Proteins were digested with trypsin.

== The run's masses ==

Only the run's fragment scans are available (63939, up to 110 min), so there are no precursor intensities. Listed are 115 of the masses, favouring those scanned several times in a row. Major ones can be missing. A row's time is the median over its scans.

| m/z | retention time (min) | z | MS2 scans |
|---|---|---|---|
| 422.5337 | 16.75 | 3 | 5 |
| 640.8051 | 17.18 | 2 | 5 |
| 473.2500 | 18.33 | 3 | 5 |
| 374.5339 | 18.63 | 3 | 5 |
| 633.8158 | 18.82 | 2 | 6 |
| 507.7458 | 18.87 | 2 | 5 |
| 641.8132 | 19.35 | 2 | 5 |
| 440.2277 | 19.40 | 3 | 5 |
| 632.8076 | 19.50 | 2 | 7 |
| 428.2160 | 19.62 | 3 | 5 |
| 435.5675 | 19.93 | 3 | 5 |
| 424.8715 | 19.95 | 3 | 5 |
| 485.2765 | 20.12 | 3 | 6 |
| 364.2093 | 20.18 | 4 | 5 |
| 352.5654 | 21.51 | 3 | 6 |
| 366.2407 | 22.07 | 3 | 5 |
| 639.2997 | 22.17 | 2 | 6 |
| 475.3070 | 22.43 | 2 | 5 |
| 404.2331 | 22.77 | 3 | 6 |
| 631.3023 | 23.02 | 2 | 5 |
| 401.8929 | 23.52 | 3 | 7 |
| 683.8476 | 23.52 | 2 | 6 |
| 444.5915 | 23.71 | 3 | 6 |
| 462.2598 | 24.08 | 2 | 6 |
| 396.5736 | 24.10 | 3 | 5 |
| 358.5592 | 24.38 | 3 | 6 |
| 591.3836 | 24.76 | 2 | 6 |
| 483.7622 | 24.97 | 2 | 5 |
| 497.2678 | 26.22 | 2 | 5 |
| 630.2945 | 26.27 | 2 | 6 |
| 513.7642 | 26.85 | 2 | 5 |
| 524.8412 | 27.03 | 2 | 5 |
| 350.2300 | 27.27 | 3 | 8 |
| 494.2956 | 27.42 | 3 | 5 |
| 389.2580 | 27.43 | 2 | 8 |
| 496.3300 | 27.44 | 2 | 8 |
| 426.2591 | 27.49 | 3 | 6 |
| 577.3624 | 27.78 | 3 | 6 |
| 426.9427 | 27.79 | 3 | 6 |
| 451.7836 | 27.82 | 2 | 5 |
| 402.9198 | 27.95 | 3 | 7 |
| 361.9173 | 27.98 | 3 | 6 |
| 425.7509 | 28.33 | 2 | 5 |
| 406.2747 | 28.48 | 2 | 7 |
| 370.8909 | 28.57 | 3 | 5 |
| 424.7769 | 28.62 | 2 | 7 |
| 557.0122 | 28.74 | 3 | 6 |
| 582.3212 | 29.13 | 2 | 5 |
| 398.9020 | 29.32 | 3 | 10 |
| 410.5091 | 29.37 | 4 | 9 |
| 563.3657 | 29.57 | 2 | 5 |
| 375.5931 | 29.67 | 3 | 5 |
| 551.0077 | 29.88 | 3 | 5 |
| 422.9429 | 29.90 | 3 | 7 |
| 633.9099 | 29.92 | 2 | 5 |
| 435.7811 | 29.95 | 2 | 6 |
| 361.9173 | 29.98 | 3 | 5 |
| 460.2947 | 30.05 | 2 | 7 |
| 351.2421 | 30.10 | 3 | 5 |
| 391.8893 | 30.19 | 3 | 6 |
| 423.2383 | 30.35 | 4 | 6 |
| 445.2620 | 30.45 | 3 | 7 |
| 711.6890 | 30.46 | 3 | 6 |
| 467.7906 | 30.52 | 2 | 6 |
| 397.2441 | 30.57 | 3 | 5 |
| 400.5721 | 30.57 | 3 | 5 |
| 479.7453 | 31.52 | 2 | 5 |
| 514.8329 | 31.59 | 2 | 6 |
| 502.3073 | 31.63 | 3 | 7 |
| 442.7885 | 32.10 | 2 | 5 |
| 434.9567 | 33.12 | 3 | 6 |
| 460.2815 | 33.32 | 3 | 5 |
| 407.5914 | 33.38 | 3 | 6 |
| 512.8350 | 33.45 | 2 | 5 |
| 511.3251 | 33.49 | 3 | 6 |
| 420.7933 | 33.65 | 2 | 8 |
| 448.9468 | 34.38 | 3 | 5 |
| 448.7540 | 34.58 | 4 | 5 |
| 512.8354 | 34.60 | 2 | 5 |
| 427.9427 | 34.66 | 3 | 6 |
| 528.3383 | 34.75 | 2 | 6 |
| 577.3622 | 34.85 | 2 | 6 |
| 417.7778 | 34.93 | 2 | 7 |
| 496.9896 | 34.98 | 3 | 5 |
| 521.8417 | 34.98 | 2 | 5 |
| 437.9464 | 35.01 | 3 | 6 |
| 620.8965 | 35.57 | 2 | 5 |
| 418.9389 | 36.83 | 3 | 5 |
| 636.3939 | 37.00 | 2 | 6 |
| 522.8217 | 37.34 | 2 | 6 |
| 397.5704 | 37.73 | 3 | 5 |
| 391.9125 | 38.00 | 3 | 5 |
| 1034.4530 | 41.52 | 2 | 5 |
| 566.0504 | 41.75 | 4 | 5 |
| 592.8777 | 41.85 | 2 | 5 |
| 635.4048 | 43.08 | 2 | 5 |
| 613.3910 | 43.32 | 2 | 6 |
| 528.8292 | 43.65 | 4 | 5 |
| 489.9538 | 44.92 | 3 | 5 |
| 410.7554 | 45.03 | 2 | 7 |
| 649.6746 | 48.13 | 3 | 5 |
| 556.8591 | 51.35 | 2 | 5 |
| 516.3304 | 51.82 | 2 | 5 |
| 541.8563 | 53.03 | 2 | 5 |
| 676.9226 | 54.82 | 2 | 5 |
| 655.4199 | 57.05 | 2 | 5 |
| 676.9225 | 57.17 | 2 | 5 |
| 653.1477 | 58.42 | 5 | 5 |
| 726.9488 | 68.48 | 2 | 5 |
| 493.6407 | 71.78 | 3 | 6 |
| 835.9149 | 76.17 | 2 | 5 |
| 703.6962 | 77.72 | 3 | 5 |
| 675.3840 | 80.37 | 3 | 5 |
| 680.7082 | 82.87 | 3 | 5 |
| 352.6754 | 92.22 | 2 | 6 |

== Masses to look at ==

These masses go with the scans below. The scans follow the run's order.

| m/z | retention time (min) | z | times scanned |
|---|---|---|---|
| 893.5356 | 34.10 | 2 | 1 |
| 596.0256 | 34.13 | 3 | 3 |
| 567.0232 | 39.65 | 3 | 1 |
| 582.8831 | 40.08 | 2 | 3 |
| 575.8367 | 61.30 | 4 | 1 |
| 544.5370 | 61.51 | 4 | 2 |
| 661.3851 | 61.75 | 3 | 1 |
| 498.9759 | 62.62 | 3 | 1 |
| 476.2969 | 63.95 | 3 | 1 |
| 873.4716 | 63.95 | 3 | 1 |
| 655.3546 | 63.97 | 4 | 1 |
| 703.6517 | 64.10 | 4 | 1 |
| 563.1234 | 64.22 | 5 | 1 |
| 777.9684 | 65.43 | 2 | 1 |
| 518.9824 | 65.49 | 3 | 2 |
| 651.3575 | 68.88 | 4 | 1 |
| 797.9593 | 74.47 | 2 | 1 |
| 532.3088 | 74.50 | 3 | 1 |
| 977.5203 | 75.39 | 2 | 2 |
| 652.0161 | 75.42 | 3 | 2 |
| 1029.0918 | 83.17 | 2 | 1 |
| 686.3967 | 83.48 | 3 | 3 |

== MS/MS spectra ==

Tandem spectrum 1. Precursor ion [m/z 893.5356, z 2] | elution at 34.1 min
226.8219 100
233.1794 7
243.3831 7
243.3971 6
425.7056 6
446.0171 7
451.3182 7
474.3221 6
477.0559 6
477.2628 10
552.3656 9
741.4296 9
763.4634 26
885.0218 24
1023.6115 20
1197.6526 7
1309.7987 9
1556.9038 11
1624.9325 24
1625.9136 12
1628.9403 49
Fragment annotation: {"451.3182": "y1 +K[TMTpro]", "552.3656": "y2 +T", "763.4634": "y4 +PN", "1309.7987": "y6 +K[TMTpro]N", "477.2628": "b2 +[TMTpro]-GD", "1023.6115": "b4 +K[TMTpro]N", "885.0218": "precursor-NH3++"}
Peptide call: [TMTpro]-GDK[TMTpro]NPNTK[TMTpro]
Chance of being right: 98%

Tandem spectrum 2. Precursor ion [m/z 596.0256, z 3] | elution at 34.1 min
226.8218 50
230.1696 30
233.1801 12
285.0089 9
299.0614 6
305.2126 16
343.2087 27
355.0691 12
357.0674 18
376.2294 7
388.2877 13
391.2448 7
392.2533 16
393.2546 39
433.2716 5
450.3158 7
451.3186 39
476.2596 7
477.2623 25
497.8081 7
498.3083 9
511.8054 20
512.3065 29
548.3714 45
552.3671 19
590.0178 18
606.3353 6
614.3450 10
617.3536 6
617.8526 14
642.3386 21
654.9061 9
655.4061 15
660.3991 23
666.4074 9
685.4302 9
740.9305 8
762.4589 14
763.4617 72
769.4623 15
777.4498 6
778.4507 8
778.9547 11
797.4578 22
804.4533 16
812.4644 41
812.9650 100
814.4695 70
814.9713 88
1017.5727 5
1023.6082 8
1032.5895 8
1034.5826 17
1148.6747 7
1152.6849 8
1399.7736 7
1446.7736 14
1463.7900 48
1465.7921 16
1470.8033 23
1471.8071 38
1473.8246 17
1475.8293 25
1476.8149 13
The same neutral mass as scan 1, at another charge and at about the same time. Shared peaks include that scan's b2, b4, y1, y2 and y4.
Fragment annotation: {"451.3186": "y1 +K[TMTpro]", "552.3671": "y2 +T", "666.4074": "y3 +N", "763.4617": "y4 +P", "655.4061": "y6++ +K[TMTpro]N", "477.2623": "b2 +[TMTpro]-GD", "1023.6082": "b4 +K[TMTpro]N", "512.3065": "b4++", "617.8526": "b6++ +PN", "590.0178": "precursor-H2O+++", "305.2126": "tag ion"}
Peptide call: [TMTpro]-GDK[TMTpro]NPNTK[TMTpro]
Chance of being right: 99%

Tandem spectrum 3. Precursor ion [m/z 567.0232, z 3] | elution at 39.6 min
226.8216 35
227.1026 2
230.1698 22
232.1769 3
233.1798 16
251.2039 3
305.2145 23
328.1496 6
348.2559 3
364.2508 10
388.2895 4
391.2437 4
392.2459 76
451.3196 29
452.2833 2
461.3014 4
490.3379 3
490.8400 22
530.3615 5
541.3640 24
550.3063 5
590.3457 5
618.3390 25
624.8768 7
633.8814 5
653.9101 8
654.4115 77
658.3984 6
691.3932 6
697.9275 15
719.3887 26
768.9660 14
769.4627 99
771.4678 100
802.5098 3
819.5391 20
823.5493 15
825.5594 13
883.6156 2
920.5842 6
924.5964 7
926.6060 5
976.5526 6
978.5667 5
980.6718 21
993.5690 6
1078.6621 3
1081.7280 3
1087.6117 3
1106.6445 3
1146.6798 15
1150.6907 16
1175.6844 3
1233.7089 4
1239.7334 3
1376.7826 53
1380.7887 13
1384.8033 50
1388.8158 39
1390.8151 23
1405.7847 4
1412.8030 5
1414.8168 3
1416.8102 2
Fragment annotation: {"451.3196": "y1 +K[TMTpro]", "883.6156": "y2 +K[TMTpro]", "980.6718": "y3 +P", "490.8400": "y3++", "1081.7280": "y4 +T", "541.3640": "y4++", "654.4115": "y6++ +PE", "392.2459": "b1 +[TMTpro]-S", "618.3390": "b3 +PE", "719.3887": "b4 +T", "624.8768": "b6++ +PK[TMTpro]", "364.2508": "a1", "461.3014": "a2", "590.3457": "a3", "691.3932": "a4", "328.1496": "internal-PET", "305.2145": "tag ion"}
Peptide call: [TMTpro]-SPETPK[TMTpro]K[TMTpro]
Chance of being right: 99%

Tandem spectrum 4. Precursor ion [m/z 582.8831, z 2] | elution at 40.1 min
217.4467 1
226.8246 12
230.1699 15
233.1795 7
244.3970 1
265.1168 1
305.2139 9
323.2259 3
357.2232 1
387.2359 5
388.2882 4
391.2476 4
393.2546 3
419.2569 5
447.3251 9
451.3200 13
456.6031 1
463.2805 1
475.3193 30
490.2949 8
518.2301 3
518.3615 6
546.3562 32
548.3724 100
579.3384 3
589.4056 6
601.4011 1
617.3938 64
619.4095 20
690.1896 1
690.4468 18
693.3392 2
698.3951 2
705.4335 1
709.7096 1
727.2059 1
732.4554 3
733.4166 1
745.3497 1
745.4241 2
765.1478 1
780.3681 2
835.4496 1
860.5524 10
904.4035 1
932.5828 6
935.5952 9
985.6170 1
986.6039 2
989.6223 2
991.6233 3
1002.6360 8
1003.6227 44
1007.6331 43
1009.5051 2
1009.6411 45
Fragment annotation: no assignments
Peptide call: no reliable match

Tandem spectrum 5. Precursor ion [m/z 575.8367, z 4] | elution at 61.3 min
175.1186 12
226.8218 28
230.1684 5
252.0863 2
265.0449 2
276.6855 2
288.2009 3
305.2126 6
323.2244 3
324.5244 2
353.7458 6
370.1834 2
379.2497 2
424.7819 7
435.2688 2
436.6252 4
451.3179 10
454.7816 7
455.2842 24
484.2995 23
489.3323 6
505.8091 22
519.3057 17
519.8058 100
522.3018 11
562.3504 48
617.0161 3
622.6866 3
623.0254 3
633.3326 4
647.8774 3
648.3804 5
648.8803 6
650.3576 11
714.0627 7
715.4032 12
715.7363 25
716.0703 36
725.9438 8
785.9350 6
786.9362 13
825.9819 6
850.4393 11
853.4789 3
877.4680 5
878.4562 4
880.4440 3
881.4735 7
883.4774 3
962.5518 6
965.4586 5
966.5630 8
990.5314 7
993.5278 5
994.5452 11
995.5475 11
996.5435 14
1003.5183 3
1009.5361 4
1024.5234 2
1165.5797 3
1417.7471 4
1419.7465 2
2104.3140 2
Fragment annotation: {"175.1186": "y1 +R", "288.2009": "y2 +I", "435.2688": "y3 +F", "522.3018": "y4 +S", "650.3576": "y5 +Q", "850.4393": "y7 +AE", "965.4586": "y8 +D", "1165.5797": "y10 +SL", "379.2497": "b4+++", "725.9438": "b7++ +SLD", "484.2995": "b7+++", "825.9819": "b9++ +AE", "622.6866": "b11+++ +QS", "633.3326": "y5-NH3", "305.2126": "tag ion", "623.0254": "b11+++ 13C"}
Peptide call: [TMTpro]-RK[TMTpro]LESLDAEQSFIR
Chance of being right: 99%

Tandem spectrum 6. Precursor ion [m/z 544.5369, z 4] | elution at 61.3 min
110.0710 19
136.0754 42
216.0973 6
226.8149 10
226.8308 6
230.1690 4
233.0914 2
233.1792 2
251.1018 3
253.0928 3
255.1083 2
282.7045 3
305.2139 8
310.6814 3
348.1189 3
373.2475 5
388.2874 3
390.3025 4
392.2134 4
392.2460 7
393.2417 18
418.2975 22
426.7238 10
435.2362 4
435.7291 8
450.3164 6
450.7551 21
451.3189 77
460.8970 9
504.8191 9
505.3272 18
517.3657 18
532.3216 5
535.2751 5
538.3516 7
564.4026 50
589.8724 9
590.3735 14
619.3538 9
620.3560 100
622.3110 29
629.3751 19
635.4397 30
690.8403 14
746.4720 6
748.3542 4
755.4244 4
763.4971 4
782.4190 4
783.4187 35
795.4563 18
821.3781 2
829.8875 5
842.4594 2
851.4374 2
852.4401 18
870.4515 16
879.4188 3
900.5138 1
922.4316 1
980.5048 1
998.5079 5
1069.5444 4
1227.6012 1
Fragment annotation: {"532.3216": "y4", "629.3751": "y5 +P", "393.2417": "y6++ +R", "450.7551": "y7++ +D", "622.3110": "y11++", "690.8403": "y12++ +H", "460.8970": "y12+++", "748.3542": "y13++ +D", "829.8875": "y14++ +Y", "879.4188": "y15++ +V", "418.2975": "b1 +[TMTpro]-L", "517.3657": "b2 +V", "795.4563": "b4 +YD", "998.5079": "y8-NH3", "821.3781": "y14-NH3++", "390.3025": "a1", "110.0710": "immonium H", "136.0754": "immonium Y", "305.2139": "tag ion"}
Peptide call: [TMTpro]-LVYDHGGNDDRPPLFR
Chance of being right: 99%

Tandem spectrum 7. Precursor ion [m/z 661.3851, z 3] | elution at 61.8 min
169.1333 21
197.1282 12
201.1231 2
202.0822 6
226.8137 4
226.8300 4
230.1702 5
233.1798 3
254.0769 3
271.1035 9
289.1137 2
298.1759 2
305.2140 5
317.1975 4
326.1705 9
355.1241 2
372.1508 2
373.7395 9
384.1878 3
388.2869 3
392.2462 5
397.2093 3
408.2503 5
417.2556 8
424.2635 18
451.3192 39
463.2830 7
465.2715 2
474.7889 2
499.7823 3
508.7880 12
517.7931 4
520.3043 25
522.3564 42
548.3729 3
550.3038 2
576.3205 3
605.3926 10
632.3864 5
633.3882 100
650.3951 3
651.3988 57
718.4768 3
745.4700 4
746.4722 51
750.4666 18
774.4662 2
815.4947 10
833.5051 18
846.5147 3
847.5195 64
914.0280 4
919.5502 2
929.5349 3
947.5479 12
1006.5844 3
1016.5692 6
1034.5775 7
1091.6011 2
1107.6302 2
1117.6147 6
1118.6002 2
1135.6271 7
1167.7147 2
Fragment annotation: {"451.3192": "y1 +K[TMTpro]", "522.3564": "y2 +A", "651.3988": "y3 +E", "750.4666": "y4 +V", "847.5195": "y5 +P", "424.2635": "y5++", "474.7889": "y6++ +T", "392.2462": "b1 +[TMTpro]-S", "463.2830": "b2 +A", "520.3043": "b3 +G", "633.3882": "b4 +L", "746.4722": "b5 +L", "833.5051": "b6 +S", "947.5479": "b7 +N", "1034.5775": "b8 +S", "1135.6271": "b9 +T", "317.1975": "y3-H2O++", "815.4947": "b6-H2O", "929.5349": "b7-H2O", "1016.5692": "b8-H2O", "1117.6147": "b9-H2O", "1118.6002": "b9-NH3", "605.3926": "a4", "718.4768": "a5", "919.5502": "a7", "1006.5844": "a8", "1107.6302": "a9", "169.1333": "internal-PV-CO", "197.1282": "internal-PV", "201.1231": "internal-LS", "202.0822": "internal-SN", "271.1035": "internal-SNS-H2O", "289.1137": "internal-SNS", "298.1759": "internal-TPV", "326.1705": "internal-PVE", "397.2093": "internal-PVEA", "305.2140": "tag ion"}
Peptide call: [TMTpro]-SAGLLSNSTPVEAK[TMTpro]
Chance of being right: 99%

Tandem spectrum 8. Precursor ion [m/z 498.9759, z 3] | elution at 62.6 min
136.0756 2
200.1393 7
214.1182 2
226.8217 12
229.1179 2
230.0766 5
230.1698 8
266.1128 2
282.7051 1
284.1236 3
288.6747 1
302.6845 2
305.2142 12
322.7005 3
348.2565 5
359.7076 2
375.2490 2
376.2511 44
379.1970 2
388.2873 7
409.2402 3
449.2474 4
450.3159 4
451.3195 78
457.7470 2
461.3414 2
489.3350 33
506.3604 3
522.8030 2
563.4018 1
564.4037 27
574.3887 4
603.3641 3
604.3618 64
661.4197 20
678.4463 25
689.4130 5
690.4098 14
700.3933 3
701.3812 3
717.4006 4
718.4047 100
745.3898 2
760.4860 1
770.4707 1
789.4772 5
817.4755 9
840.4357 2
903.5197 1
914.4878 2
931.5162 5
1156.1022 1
Fragment annotation: {"451.3195": "y1 +K[TMTpro]", "564.4037": "y2 +L", "282.7051": "y2++", "678.4463": "y3 +N", "376.2511": "b1 +[TMTpro]-A", "489.3350": "b2 +L", "604.3618": "b3 +D", "718.4047": "b4 +N", "817.4755": "b5 +V", "931.5162": "b6 +N", "661.4197": "y3-NH3", "760.4860": "y4-NH3", "700.3933": "b4-H2O", "701.3812": "b4-NH3", "914.4878": "b6-NH3", "348.2565": "a1", "461.3414": "a2", "690.4098": "a4", "789.4772": "a5", "903.5197": "a6", "214.1182": "internal-NV", "229.1179": "internal-LD", "230.0766": "internal-DN", "305.2142": "tag ion"}
Peptide call: [TMTpro]-ALDNVNLK[TMTpro]
Chance of being right: 50%
Other candidates: [TMTpro]-ALDNVNIK[TMTpro] (50%)
These differ only by I and L, which have the same mass.

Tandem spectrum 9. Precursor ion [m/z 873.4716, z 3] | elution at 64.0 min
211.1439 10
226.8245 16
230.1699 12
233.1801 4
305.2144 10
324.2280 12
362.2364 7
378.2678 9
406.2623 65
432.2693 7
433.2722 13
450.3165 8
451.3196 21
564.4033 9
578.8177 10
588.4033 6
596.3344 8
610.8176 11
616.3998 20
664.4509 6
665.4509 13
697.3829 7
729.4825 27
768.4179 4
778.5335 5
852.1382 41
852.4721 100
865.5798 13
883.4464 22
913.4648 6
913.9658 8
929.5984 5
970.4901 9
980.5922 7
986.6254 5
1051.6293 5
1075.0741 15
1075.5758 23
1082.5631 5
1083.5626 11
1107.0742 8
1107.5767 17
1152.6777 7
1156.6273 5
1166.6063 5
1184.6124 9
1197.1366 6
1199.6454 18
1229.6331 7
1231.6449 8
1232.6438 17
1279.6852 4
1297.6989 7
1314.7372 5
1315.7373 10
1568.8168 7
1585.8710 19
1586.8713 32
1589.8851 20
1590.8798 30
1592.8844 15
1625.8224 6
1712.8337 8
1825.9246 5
Fragment annotation: {"610.8176": "y7++", "1107.0742": "y17++", "406.2623": "b1 +[TMTpro]-T", "616.3998": "b3 +PL", "729.4825": "b4 +I", "929.5984": "b6 +IS", "986.6254": "b7 +G", "1156.6273": "y7-CH4SO", "578.8177": "y7-CH4SO++", "1712.8337": "y13-CH4SO", "1825.9246": "y14-CH4SO", "1075.0741": "y17-CH4SO++", "378.2678": "a1", "588.4033": "a3", "852.1382": "precursor-CH4SO+++", "305.2144": "tag ion", "852.4721": "precursor-CH4SO+++ 13C", "1075.5758": "y17-CH4SO++ 13C", "1107.5767": "y17++ 13C"}
Peptide call: [TMTpro]-TPLIISGPAEDSSEM[Oxidation]YK[TMTpro]R
Chance of being right: 90%

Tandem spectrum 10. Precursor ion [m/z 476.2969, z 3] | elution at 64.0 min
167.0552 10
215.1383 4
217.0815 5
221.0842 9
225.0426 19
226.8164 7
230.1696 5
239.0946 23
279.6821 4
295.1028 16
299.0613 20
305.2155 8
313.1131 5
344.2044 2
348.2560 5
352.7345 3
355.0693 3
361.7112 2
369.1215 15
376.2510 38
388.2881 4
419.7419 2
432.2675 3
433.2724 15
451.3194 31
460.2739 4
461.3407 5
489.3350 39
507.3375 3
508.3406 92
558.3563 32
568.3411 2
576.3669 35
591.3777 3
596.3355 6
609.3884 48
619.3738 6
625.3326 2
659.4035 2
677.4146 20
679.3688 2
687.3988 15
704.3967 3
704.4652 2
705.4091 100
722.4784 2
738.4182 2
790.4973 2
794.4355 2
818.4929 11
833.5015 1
Fragment annotation: {"451.3194": "y1 +K[TMTpro]", "508.3406": "y2 +G", "609.3884": "y3 +T", "722.4784": "y4 +L", "376.2510": "b1 +[TMTpro]-A", "489.3350": "b2 +I", "576.3669": "b3 +S", "705.4091": "b4 +E", "818.4929": "b5 +L", "591.3777": "y3-H2O", "704.4652": "y4-H2O", "352.7345": "y4-H2O++", "833.5015": "y5-H2O", "558.3563": "b3-H2O", "687.3988": "b4-H2O", "348.2560": "a1", "461.3407": "a2", "677.4146": "a4", "790.4973": "a5", "215.1383": "internal-LT", "217.0815": "internal-SE", "305.2155": "tag ion"}
Peptide call: [TMTpro]-AISELTGK[TMTpro]
Chance of being right: 99%

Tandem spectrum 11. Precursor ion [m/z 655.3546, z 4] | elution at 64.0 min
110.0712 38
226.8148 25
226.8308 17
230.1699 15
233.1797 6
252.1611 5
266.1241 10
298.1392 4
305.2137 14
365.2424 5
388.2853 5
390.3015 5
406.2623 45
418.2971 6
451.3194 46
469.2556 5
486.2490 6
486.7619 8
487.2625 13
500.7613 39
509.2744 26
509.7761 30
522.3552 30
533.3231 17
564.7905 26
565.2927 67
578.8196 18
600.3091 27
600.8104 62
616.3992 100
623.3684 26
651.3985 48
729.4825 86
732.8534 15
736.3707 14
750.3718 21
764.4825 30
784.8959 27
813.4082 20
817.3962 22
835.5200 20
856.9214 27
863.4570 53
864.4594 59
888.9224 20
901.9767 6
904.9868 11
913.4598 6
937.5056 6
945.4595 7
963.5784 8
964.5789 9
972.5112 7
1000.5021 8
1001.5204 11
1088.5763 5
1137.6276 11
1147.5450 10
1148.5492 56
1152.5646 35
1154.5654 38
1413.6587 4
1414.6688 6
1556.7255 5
The same neutral mass as scan 9, at another charge and at about the same time. Shared peaks include that scan's b1, b3 and b4.
Fragment annotation: {"732.8534": "y9++", "888.9224": "y13++", "945.4595": "y14++ +I", "406.2623": "b1 +[TMTpro]-T", "616.3992": "b3 +PL", "729.4825": "b4 +I", "856.9214": "y13-CH4SO++", "913.4598": "y14-CH4SO++", "305.2137": "tag ion"}
Peptide call: [TMTpro]-TPLIISGPAEDSSEM[Oxidation]YK[TMTpro]R
Chance of being right: 90%
Likely also present: [TMTpro]-WSDGLHQAIEAK[TMTpro] (3+, m/z 655.03): y1 451.3194, y2 522.3552, y3 651.3985, b4 750.3718, y4 764.4825, y5 835.5200, b5 863.4570, y6 963.5784

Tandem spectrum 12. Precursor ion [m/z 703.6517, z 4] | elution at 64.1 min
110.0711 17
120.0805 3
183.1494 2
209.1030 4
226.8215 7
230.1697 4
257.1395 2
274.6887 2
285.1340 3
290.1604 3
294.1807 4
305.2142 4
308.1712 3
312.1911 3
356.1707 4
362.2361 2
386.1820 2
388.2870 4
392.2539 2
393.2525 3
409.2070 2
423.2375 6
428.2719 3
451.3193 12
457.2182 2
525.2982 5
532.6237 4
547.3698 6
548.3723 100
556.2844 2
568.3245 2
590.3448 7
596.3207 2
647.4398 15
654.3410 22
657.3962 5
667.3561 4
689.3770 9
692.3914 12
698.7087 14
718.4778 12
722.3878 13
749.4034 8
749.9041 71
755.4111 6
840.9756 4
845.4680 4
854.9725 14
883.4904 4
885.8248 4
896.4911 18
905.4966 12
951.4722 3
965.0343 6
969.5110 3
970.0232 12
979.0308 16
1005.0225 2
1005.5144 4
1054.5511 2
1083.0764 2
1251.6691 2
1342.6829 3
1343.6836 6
Fragment annotation: {"451.3193": "y1 +K[TMTpro]", "548.3723": "y2 +P", "274.6887": "y2++", "647.4398": "y3 +V", "718.4778": "y4 +A", "428.2719": "y5++ +H", "657.3962": "y9++", "362.2361": "b1 +[TMTpro]-G", "525.2982": "b2 +Y", "654.3410": "b3 +E", "951.4722": "b6 +PAE", "692.3914": "b7++ +K[TMTpro]", "749.9041": "b8++ +D", "854.9725": "b10++ +PI", "905.4966": "b11++ +T", "979.0308": "b12++ +F", "698.7087": "b13+++ +H", "1083.0764": "b14++ +A", "722.3878": "b14+++", "755.4111": "b15+++ +V", "896.4911": "b11-H2O++", "970.0232": "b12-H2O++", "209.1030": "internal-HA", "257.1395": "internal-FH-CO", "285.1340": "internal-FH", "294.1807": "internal-PIT-H2O", "308.1712": "internal-HAV", "312.1911": "internal-PIT", "356.1707": "internal-FHA", "386.1820": "internal-TFH", "457.2182": "internal-TFHA", "596.3207": "internal-PITFH", "667.3561": "internal-PITFHA", "845.4680": "internal-PAEK[TMTpro]D", "110.0711": "immonium H", "120.0805": "immonium F", "305.2142": "tag ion"}
Peptide call: [TMTpro]-GYEPAEK[TMTpro]DPITFHAVPK[TMTpro]
Chance of being right: 99%

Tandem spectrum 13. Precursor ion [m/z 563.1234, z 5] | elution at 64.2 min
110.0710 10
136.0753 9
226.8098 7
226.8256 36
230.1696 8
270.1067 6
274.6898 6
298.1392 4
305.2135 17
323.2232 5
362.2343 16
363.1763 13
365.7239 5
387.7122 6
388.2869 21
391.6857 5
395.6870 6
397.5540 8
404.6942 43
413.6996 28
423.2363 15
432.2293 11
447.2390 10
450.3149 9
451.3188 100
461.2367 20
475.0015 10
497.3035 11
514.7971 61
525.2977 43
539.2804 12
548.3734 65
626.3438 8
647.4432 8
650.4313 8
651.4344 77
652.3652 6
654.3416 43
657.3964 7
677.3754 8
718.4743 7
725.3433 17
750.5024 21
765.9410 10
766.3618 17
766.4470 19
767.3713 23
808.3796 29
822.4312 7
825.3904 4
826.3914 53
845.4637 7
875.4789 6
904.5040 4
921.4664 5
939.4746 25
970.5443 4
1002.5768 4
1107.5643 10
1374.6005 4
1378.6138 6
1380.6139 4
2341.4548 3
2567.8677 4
The same neutral mass as scan 12, in a different charge state and at about the same time. Shared peaks include scan 12's b2, b3, y1, y2, y2++, y3, y4 and y9++.
Fragment annotation: {"451.3188": "y1 +K[TMTpro]", "548.3734": "y2 +P", "274.6898": "y2++", "647.4432": "y3 +V", "718.4743": "y4 +A", "657.3964": "y9++", "362.2343": "b1 +[TMTpro]-G", "525.2977": "b2 +Y", "654.3416": "b3 +E", "822.4312": "b5 +PA", "497.3035": "a2", "626.3438": "a3", "298.1392": "internal-EPA", "677.3754": "internal-EK[TMTpro]D", "845.4637": "internal-PAEK[TMTpro]D", "110.0710": "immonium H", "136.0753": "immonium Y", "305.2135": "tag ion"}
Peptide call: [TMTpro]-GYEPAEK[TMTpro]DPITFHAVPK[TMTpro]
Chance of being right: 99%

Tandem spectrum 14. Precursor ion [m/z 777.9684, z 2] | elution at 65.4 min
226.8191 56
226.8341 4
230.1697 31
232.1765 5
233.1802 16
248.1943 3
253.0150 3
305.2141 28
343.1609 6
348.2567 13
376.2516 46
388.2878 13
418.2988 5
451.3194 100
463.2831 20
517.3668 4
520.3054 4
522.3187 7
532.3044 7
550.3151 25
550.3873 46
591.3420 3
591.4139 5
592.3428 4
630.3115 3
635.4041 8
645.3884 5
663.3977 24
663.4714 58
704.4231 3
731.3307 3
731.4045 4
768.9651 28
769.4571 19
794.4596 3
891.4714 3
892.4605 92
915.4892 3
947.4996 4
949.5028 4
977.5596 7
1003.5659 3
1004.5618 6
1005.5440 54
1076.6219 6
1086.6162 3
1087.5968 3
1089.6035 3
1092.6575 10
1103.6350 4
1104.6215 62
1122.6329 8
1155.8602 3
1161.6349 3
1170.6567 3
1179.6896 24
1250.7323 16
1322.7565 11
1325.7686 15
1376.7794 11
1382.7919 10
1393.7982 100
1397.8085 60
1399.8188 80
Fragment annotation: {"451.3194": "y1 +K[TMTpro]", "550.3873": "y2 +V", "663.4714": "y3 +L", "1092.6575": "y7", "1179.6896": "y8 +S", "376.2516": "b1 +[TMTpro]-A", "463.2831": "b2 +S", "550.3151": "b3 +S", "663.3977": "b4 +L", "892.4605": "b6 +ND", "1005.5440": "b7 +L", "1104.6215": "b8 +V", "532.3044": "b3-H2O", "645.3884": "b4-H2O", "1086.6162": "b8-H2O", "1087.5968": "b8-NH3", "348.2567": "a1", "522.3187": "a3", "635.4041": "a4", "977.5596": "a7", "1076.6219": "a8", "768.9651": "precursor-H2O++", "769.4571": "precursor-NH3++", "343.1609": "internal-LND", "305.2141": "tag ion"}
Peptide call: [TMTpro]-ASSLNDLVK[TMTpro]
Chance of being right: 99%

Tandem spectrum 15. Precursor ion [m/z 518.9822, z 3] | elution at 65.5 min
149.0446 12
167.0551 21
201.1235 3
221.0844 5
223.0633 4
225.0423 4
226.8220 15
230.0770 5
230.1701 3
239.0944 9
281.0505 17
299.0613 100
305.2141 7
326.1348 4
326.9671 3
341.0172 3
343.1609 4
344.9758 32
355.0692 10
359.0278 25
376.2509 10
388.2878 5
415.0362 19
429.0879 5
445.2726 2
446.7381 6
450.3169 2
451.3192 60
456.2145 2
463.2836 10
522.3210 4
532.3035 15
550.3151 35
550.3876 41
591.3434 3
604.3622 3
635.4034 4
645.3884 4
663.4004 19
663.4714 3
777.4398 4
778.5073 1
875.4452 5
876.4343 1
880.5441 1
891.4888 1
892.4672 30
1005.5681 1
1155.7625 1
The same neutral mass as scan 14, at another charge and at about the same time. Shared peaks include scan 14's b1, b2, b3, b4, b6, y1, y2 and y3.
Fragment annotation: {"451.3192": "y1 +K[TMTpro]", "550.3876": "y2 +V", "663.4714": "y3 +L", "376.2509": "b1 +[TMTpro]-A", "463.2836": "b2 +S", "550.3151": "b3 +S", "663.4004": "b4 +L", "777.4398": "b5 +N", "892.4672": "b6 +D", "445.2726": "b2-H2O", "532.3035": "b3-H2O", "645.3884": "b4-H2O", "875.4452": "b6-NH3", "522.3210": "a3", "635.4034": "a4", "201.1235": "internal-SL", "230.0770": "internal-ND", "343.1609": "internal-LND", "305.2141": "tag ion"}
Peptide call: [TMTpro]-ASSLNDLVK[TMTpro]
Chance of being right: 99%

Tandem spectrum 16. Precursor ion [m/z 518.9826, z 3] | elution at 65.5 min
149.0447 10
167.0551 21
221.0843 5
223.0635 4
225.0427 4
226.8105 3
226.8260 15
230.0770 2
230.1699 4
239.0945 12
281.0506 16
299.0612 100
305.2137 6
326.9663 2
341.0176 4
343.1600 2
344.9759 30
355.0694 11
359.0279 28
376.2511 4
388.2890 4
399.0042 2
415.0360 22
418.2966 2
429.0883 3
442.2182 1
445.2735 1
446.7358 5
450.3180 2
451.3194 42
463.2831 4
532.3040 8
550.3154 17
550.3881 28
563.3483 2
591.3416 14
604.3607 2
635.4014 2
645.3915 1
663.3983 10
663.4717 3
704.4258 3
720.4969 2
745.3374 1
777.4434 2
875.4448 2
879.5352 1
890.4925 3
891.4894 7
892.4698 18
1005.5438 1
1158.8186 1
Same precursor as scan 15 and at about the same time. Shared peaks include scan 15's b2, b3, b4, b5, b6, y1, y2 and y3.
Fragment annotation: {"451.3194": "y1 +K[TMTpro]", "550.3881": "y2 +V", "663.4717": "y3 +L", "376.2511": "b1 +[TMTpro]-A", "463.2831": "b2 +S", "550.3154": "b3 +S", "663.3983": "b4 +L", "777.4434": "b5 +N", "892.4698": "b6 +D", "1005.5438": "b7 +L", "445.2735": "b2-H2O", "532.3040": "b3-H2O", "645.3915": "b4-H2O", "875.4448": "b6-NH3", "635.4014": "a4", "343.1600": "internal-LND", "305.2137": "tag ion"}
Peptide call: [TMTpro]-ASSLNDLVK[TMTpro]
Chance of being right: 99%
Likely also present: [TMTpro]-SQAIEGLVK[TMTpro] (3+, m/z 518.32): b3 591.3416, b4 704.4258, y4 720.4969, b6 890.4925

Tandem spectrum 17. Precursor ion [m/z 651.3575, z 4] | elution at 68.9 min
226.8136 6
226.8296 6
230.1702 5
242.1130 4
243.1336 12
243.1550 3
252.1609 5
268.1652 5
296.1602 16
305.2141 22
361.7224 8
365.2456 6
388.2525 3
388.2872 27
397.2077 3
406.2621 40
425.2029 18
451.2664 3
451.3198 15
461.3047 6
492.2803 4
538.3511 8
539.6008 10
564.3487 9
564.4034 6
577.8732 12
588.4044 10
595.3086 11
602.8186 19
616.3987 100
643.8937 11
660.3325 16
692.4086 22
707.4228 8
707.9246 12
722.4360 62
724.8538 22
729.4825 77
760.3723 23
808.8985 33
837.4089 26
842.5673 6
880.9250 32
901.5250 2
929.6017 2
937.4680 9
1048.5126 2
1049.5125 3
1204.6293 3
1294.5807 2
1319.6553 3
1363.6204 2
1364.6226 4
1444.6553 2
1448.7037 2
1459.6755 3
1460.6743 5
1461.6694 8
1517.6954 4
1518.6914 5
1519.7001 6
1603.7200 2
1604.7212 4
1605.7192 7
Compared with scan 11, this peptide measures about 15.99 Da lighter. The peaks in common include scan 11's b1, b3 and b4. Moved by the same mass, divided by the ion's charge: scan 11's y9++ to 724.8538, y13++ to 880.9250, y14++ to 937.4680.
Fragment annotation: {"901.5250": "y4", "451.2664": "y4++", "1204.6293": "y7 +SSE", "602.8186": "y7++", "1319.6553": "y8 +D", "660.3325": "y8++", "1448.7037": "y9 +E", "724.8538": "y9++", "760.3723": "y10++ +A", "808.8985": "y11++ +P", "539.6008": "y11+++", "837.4089": "y12++ +G", "880.9250": "y13++ +S", "937.4680": "y14++ +I", "406.2621": "b1 +[TMTpro]-T", "616.3987": "b3 +PL", "729.4825": "b4 +I", "842.5673": "b5 +I", "929.6017": "b6 +S", "588.4044": "a3", "242.1130": "internal-SGP", "305.2141": "tag ion"}
Peptide call: [TMTpro]-TPLIISGPAEDSSEMYK[TMTpro]R
Chance of being right: 99%

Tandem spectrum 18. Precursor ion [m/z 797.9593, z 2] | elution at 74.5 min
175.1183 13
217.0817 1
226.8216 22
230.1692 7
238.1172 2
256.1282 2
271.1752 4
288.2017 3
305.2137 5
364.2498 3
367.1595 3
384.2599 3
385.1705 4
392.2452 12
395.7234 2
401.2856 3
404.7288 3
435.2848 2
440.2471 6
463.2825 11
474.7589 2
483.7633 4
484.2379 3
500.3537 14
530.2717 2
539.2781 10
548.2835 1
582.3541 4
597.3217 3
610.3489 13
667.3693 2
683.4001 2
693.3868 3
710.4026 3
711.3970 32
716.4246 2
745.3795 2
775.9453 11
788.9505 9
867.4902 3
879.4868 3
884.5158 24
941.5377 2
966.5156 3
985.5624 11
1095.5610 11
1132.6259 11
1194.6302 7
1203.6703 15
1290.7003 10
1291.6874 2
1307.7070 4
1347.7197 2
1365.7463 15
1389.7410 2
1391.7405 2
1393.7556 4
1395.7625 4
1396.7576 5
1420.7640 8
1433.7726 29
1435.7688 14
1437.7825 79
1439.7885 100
Fragment annotation: {"175.1183": "y1 +R", "288.2017": "y2 +L", "401.2856": "y3 +L", "500.3537": "y4 +V", "716.4246": "y6 +SE", "884.5158": "y8 +PA", "985.5624": "y9 +T", "1132.6259": "y10 +F", "1203.6703": "y11 +A", "392.2452": "b1 +[TMTpro]-S", "463.2825": "b2 +A", "610.3489": "b3 +F", "711.3970": "b4 +T", "879.4868": "b6 +PA", "966.5156": "b7 +S", "1095.5610": "b8 +E", "1194.6302": "b9 +V", "1307.7070": "b10 +L", "271.1752": "y2-NH3", "384.2599": "y3-NH3", "867.4902": "y8-NH3", "693.3868": "b4-H2O", "364.2498": "a1", "435.2848": "a2", "582.3541": "a3", "683.4001": "a4", "788.9505": "precursor-H2O++", "238.1172": "internal-PAS-H2O", "256.1282": "internal-PAS", "385.1705": "internal-PASE", "484.2379": "internal-PASEV", "597.3217": "internal-PASEVL", "305.2137": "tag ion"}
Peptide call: [TMTpro]-SAFTPASEVLLR
Chance of being right: 99%

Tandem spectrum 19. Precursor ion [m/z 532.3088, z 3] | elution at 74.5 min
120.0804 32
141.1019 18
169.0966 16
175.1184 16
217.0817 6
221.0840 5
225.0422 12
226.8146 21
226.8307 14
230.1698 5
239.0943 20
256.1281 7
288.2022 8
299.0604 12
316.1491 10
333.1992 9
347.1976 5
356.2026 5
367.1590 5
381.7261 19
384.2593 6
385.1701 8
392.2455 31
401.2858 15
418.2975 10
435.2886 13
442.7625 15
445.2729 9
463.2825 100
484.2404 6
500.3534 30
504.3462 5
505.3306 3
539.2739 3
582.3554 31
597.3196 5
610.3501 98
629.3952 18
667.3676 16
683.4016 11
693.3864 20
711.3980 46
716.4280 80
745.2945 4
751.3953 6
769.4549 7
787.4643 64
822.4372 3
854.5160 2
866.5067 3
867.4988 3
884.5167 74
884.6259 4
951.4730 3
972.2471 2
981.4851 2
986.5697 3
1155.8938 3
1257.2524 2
Same neutral mass as scan 18, at another charge and at about the same time. The peaks in common include that scan's b3, b4, y1, y2, y3, y4, y6 and y8.
Fragment annotation: {"175.1184": "y1 +R", "288.2022": "y2 +L", "401.2858": "y3 +L", "500.3534": "y4 +V", "629.3952": "y5 +E", "716.4280": "y6 +S", "787.4643": "y7 +A", "884.5167": "y8 +P", "442.7625": "y8++", "392.2455": "b1 +[TMTpro]-S", "463.2825": "b2 +A", "610.3501": "b3 +F", "711.3980": "b4 +T", "384.2593": "y3-NH3", "769.4549": "y7-H2O", "866.5067": "y8-H2O", "867.4988": "y8-NH3", "445.2729": "b2-H2O", "693.3864": "b4-H2O", "435.2886": "a2", "582.3554": "a3", "683.4016": "a4", "141.1019": "internal-PA-CO", "169.0966": "internal-PA", "217.0817": "internal-SE", "256.1281": "internal-PAS", "316.1491": "internal-SEV", "385.1701": "internal-PASE", "484.2404": "internal-PASEV", "597.3196": "internal-PASEVL", "120.0804": "immonium F"}
Peptide call: [TMTpro]-SAFTPASEVLLR
Chance of being right: 99%

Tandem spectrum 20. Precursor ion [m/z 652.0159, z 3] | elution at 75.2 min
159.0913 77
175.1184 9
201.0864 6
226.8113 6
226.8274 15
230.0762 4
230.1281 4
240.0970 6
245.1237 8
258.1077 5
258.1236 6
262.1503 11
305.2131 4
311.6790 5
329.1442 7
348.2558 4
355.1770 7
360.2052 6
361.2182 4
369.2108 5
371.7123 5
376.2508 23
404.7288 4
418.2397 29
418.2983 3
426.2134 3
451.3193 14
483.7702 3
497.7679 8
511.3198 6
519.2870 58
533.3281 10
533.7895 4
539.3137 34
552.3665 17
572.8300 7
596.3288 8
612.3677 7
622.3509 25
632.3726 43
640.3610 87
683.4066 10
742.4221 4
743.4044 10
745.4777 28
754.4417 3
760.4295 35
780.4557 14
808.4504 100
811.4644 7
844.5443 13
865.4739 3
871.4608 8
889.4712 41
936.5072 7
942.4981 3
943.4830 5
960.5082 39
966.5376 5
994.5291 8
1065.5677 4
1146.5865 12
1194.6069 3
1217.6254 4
Fragment annotation: {"175.1184": "y1 +R", "262.1503": "y2 +S", "361.2182": "y3 +V", "418.2397": "y4 +G", "519.2870": "y5 +T", "632.3726": "y6 +I", "760.4295": "y7 +Q", "889.4712": "y8 +E", "960.5082": "y9 +A", "1146.5865": "y10 +W", "1217.6254": "y11 +A", "376.2508": "b1 +[TMTpro]-A", "539.3137": "b2 +Y", "640.3610": "b3 +T", "808.4504": "b5 +PA", "994.5291": "b6 +W", "1065.5677": "b7 +A", "1194.6069": "b8 +E", "245.1237": "y2-NH3", "742.4221": "y7-H2O", "743.4044": "y7-NH3", "371.7123": "y7-H2O++", "871.4608": "y8-H2O", "942.4981": "y9-H2O", "943.4830": "y9-NH3", "622.3509": "b3-H2O", "348.2558": "a1", "511.3198": "a2", "612.3677": "a3", "780.4557": "a5", "966.5376": "a6", "201.0864": "internal-AE", "230.1281": "internal-AW-CO", "240.0970": "internal-EQ-H2O", "258.1077": "internal-EQ", "258.1236": "internal-AW", "329.1442": "internal-AEQ", "355.1770": "internal-PAW", "426.2134": "internal-PAWA", "159.0913": "immonium W", "305.2131": "tag ion"}
Peptide call: [TMTpro]-AYTPAWAEQITGVSR
Chance of being right: 99%

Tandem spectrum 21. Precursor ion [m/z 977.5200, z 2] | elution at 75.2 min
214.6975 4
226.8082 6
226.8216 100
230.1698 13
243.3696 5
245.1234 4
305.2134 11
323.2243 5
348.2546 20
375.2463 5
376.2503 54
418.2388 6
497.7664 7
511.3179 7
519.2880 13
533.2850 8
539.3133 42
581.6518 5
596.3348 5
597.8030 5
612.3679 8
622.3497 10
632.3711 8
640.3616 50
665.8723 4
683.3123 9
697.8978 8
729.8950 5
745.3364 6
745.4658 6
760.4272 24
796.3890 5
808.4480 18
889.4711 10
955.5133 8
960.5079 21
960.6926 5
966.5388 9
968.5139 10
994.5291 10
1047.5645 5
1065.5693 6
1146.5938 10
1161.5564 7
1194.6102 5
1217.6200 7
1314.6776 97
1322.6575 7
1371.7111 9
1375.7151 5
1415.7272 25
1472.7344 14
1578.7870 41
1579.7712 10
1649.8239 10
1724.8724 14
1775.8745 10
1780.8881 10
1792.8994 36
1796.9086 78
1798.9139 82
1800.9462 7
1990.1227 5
Same neutral mass as scan 20, in a different charge state and at about the same time. Shared peaks include that scan's y4, y5, y6, y7, y8, y9, y10 and y11.
Fragment annotation: {"418.2388": "y4", "519.2880": "y5 +T", "632.3711": "y6 +I", "760.4272": "y7 +Q", "889.4711": "y8 +E", "960.5079": "y9 +A", "1146.5938": "y10 +W", "1217.6200": "y11 +A", "1314.6776": "y12 +P", "1415.7272": "y13 +T", "1578.7870": "y14 +Y", "376.2503": "b1 +[TMTpro]-A", "539.3133": "b2 +Y", "640.3616": "b3 +T", "808.4480": "b5 +PA", "994.5291": "b6 +W", "1065.5693": "b7 +A", "1194.6102": "b8 +E", "1322.6575": "b9 +Q", "245.1234": "y2-NH3", "622.3497": "b3-H2O", "1047.5645": "b7-H2O", "348.2546": "a1", "511.3179": "a2", "612.3679": "a3", "966.5388": "a6", "968.5139": "precursor-H2O++", "683.3123": "internal-PAWAEQ", "305.2134": "tag ion"}
Peptide call: [TMTpro]-AYTPAWAEQITGVSR
Chance of being right: 99%

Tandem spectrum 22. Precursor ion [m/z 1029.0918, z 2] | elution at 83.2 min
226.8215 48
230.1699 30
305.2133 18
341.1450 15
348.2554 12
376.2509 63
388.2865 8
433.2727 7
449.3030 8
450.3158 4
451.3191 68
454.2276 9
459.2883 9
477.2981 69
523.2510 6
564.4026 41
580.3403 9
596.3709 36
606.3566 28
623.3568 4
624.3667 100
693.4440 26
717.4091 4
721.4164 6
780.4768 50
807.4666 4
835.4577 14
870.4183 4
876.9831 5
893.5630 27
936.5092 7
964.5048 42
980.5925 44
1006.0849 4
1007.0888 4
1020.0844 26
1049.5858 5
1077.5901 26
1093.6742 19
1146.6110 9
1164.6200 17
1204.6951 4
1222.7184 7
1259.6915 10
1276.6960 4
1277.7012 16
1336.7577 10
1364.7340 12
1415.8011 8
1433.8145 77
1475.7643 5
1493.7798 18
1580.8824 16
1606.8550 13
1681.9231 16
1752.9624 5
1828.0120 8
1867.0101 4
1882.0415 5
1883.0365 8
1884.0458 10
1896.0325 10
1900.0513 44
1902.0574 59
Fragment annotation: {"451.3191": "y1 +K[TMTpro]", "564.4026": "y2 +L", "693.4440": "y3 +E", "780.4768": "y4 +S", "893.5630": "y5 +L", "980.5925": "y6 +S", "1093.6742": "y7 +L", "1222.7184": "y8 +E", "1336.7577": "y9 +N", "1433.8145": "y10 +P", "717.4091": "y10++", "1580.8824": "y11 +F", "1681.9231": "y12 +T", "376.2509": "b1 +[TMTpro]-A", "477.2981": "b2 +T", "624.3667": "b3 +F", "721.4164": "b4 +P", "835.4577": "b5 +N", "964.5048": "b6 +E", "1077.5901": "b7 +L", "1164.6200": "b8 +S", "1277.7012": "b9 +L", "1364.7340": "b10 +S", "1493.7798": "b11 +E", "1606.8550": "b12 +L", "1415.8011": "y10-H2O", "459.2883": "b2-H2O", "606.3566": "b3-H2O", "1146.6110": "b8-H2O", "1259.6915": "b9-H2O", "1475.7643": "b11-H2O", "348.2554": "a1", "449.3030": "a2", "596.3709": "a3", "807.4666": "a5", "936.5092": "a6", "1049.5858": "a7", "1020.0844": "precursor-H2O++", "341.1450": "internal-PNE", "454.2276": "internal-PNEL", "305.2133": "tag ion"}
Peptide call: [TMTpro]-ATFPNELSLSELK[TMTpro]
Chance of being right: 99%

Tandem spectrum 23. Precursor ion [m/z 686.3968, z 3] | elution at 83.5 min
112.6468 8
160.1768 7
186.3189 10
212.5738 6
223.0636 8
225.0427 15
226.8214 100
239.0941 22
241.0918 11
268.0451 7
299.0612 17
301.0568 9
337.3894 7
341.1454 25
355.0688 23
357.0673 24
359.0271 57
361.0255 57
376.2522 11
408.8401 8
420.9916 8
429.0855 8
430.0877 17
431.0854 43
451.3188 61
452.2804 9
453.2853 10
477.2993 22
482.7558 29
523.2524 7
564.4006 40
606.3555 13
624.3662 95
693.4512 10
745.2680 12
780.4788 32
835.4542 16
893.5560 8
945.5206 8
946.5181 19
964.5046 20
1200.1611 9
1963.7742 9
The same neutral mass as scan 22, in a different charge state and at about the same time. Shared peaks include scan 22's b3, b5, b6, y1, y2, y3, y4 and y5.
Fragment annotation: {"451.3188": "y1 +K[TMTpro]", "564.4006": "y2 +L", "693.4512": "y3 +E", "780.4788": "y4 +S", "893.5560": "y5 +L", "376.2522": "b1 +[TMTpro]-A", "477.2993": "b2 +T", "624.3662": "b3 +F", "835.4542": "b5 +PN", "964.5046": "b6 +E", "606.3555": "b3-H2O", "341.1454": "internal-PNE"}
Peptide call: [TMTpro]-ATFPNELSLSELK[TMTpro]
Chance of being right: 99%

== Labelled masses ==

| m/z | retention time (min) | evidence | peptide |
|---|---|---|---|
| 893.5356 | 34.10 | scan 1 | [TMTpro]-GDK[TMTpro]NPNTK[TMTpro] |
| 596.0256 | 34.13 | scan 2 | [TMTpro]-GDK[TMTpro]NPNTK[TMTpro] |
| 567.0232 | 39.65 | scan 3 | [TMTpro]-SPETPK[TMTpro]K[TMTpro] |
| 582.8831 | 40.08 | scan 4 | unlabelled |
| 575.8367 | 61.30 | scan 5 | [TMTpro]-RK[TMTpro]LESLDAEQSFIR |
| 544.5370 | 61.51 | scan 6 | [TMTpro]-LVYDHGGNDDRPPLFR |
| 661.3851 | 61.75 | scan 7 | [TMTpro]-SAGLLSNSTPVEAK[TMTpro] |
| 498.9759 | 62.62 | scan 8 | [TMTpro]-ALDNVNLK[TMTpro] (I or L uncertain) |
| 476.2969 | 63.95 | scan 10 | [TMTpro]-AISELTGK[TMTpro] |
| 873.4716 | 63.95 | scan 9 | [TMTpro]-TPLIISGPAEDSSEM[Oxidation]YK[TMTpro]R |
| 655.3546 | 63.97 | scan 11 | [TMTpro]-TPLIISGPAEDSSEM[Oxidation]YK[TMTpro]R |
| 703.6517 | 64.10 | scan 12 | [TMTpro]-GYEPAEK[TMTpro]DPITFHAVPK[TMTpro] |
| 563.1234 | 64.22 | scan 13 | [TMTpro]-GYEPAEK[TMTpro]DPITFHAVPK[TMTpro] |
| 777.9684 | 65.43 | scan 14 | [TMTpro]-ASSLNDLVK[TMTpro] |
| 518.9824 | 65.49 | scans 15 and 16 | [TMTpro]-ASSLNDLVK[TMTpro] |
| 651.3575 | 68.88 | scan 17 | [TMTpro]-TPLIISGPAEDSSEMYK[TMTpro]R |
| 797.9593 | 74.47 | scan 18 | [TMTpro]-SAFTPASEVLLR |
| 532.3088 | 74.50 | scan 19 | [TMTpro]-SAFTPASEVLLR |
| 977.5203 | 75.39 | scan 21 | [TMTpro]-AYTPAWAEQITGVSR |
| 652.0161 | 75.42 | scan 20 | [TMTpro]-AYTPAWAEQITGVSR |
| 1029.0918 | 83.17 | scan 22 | [TMTpro]-ATFPNELSLSELK[TMTpro] |
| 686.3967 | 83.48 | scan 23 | [TMTpro]-ATFPNELSLSELK[TMTpro] |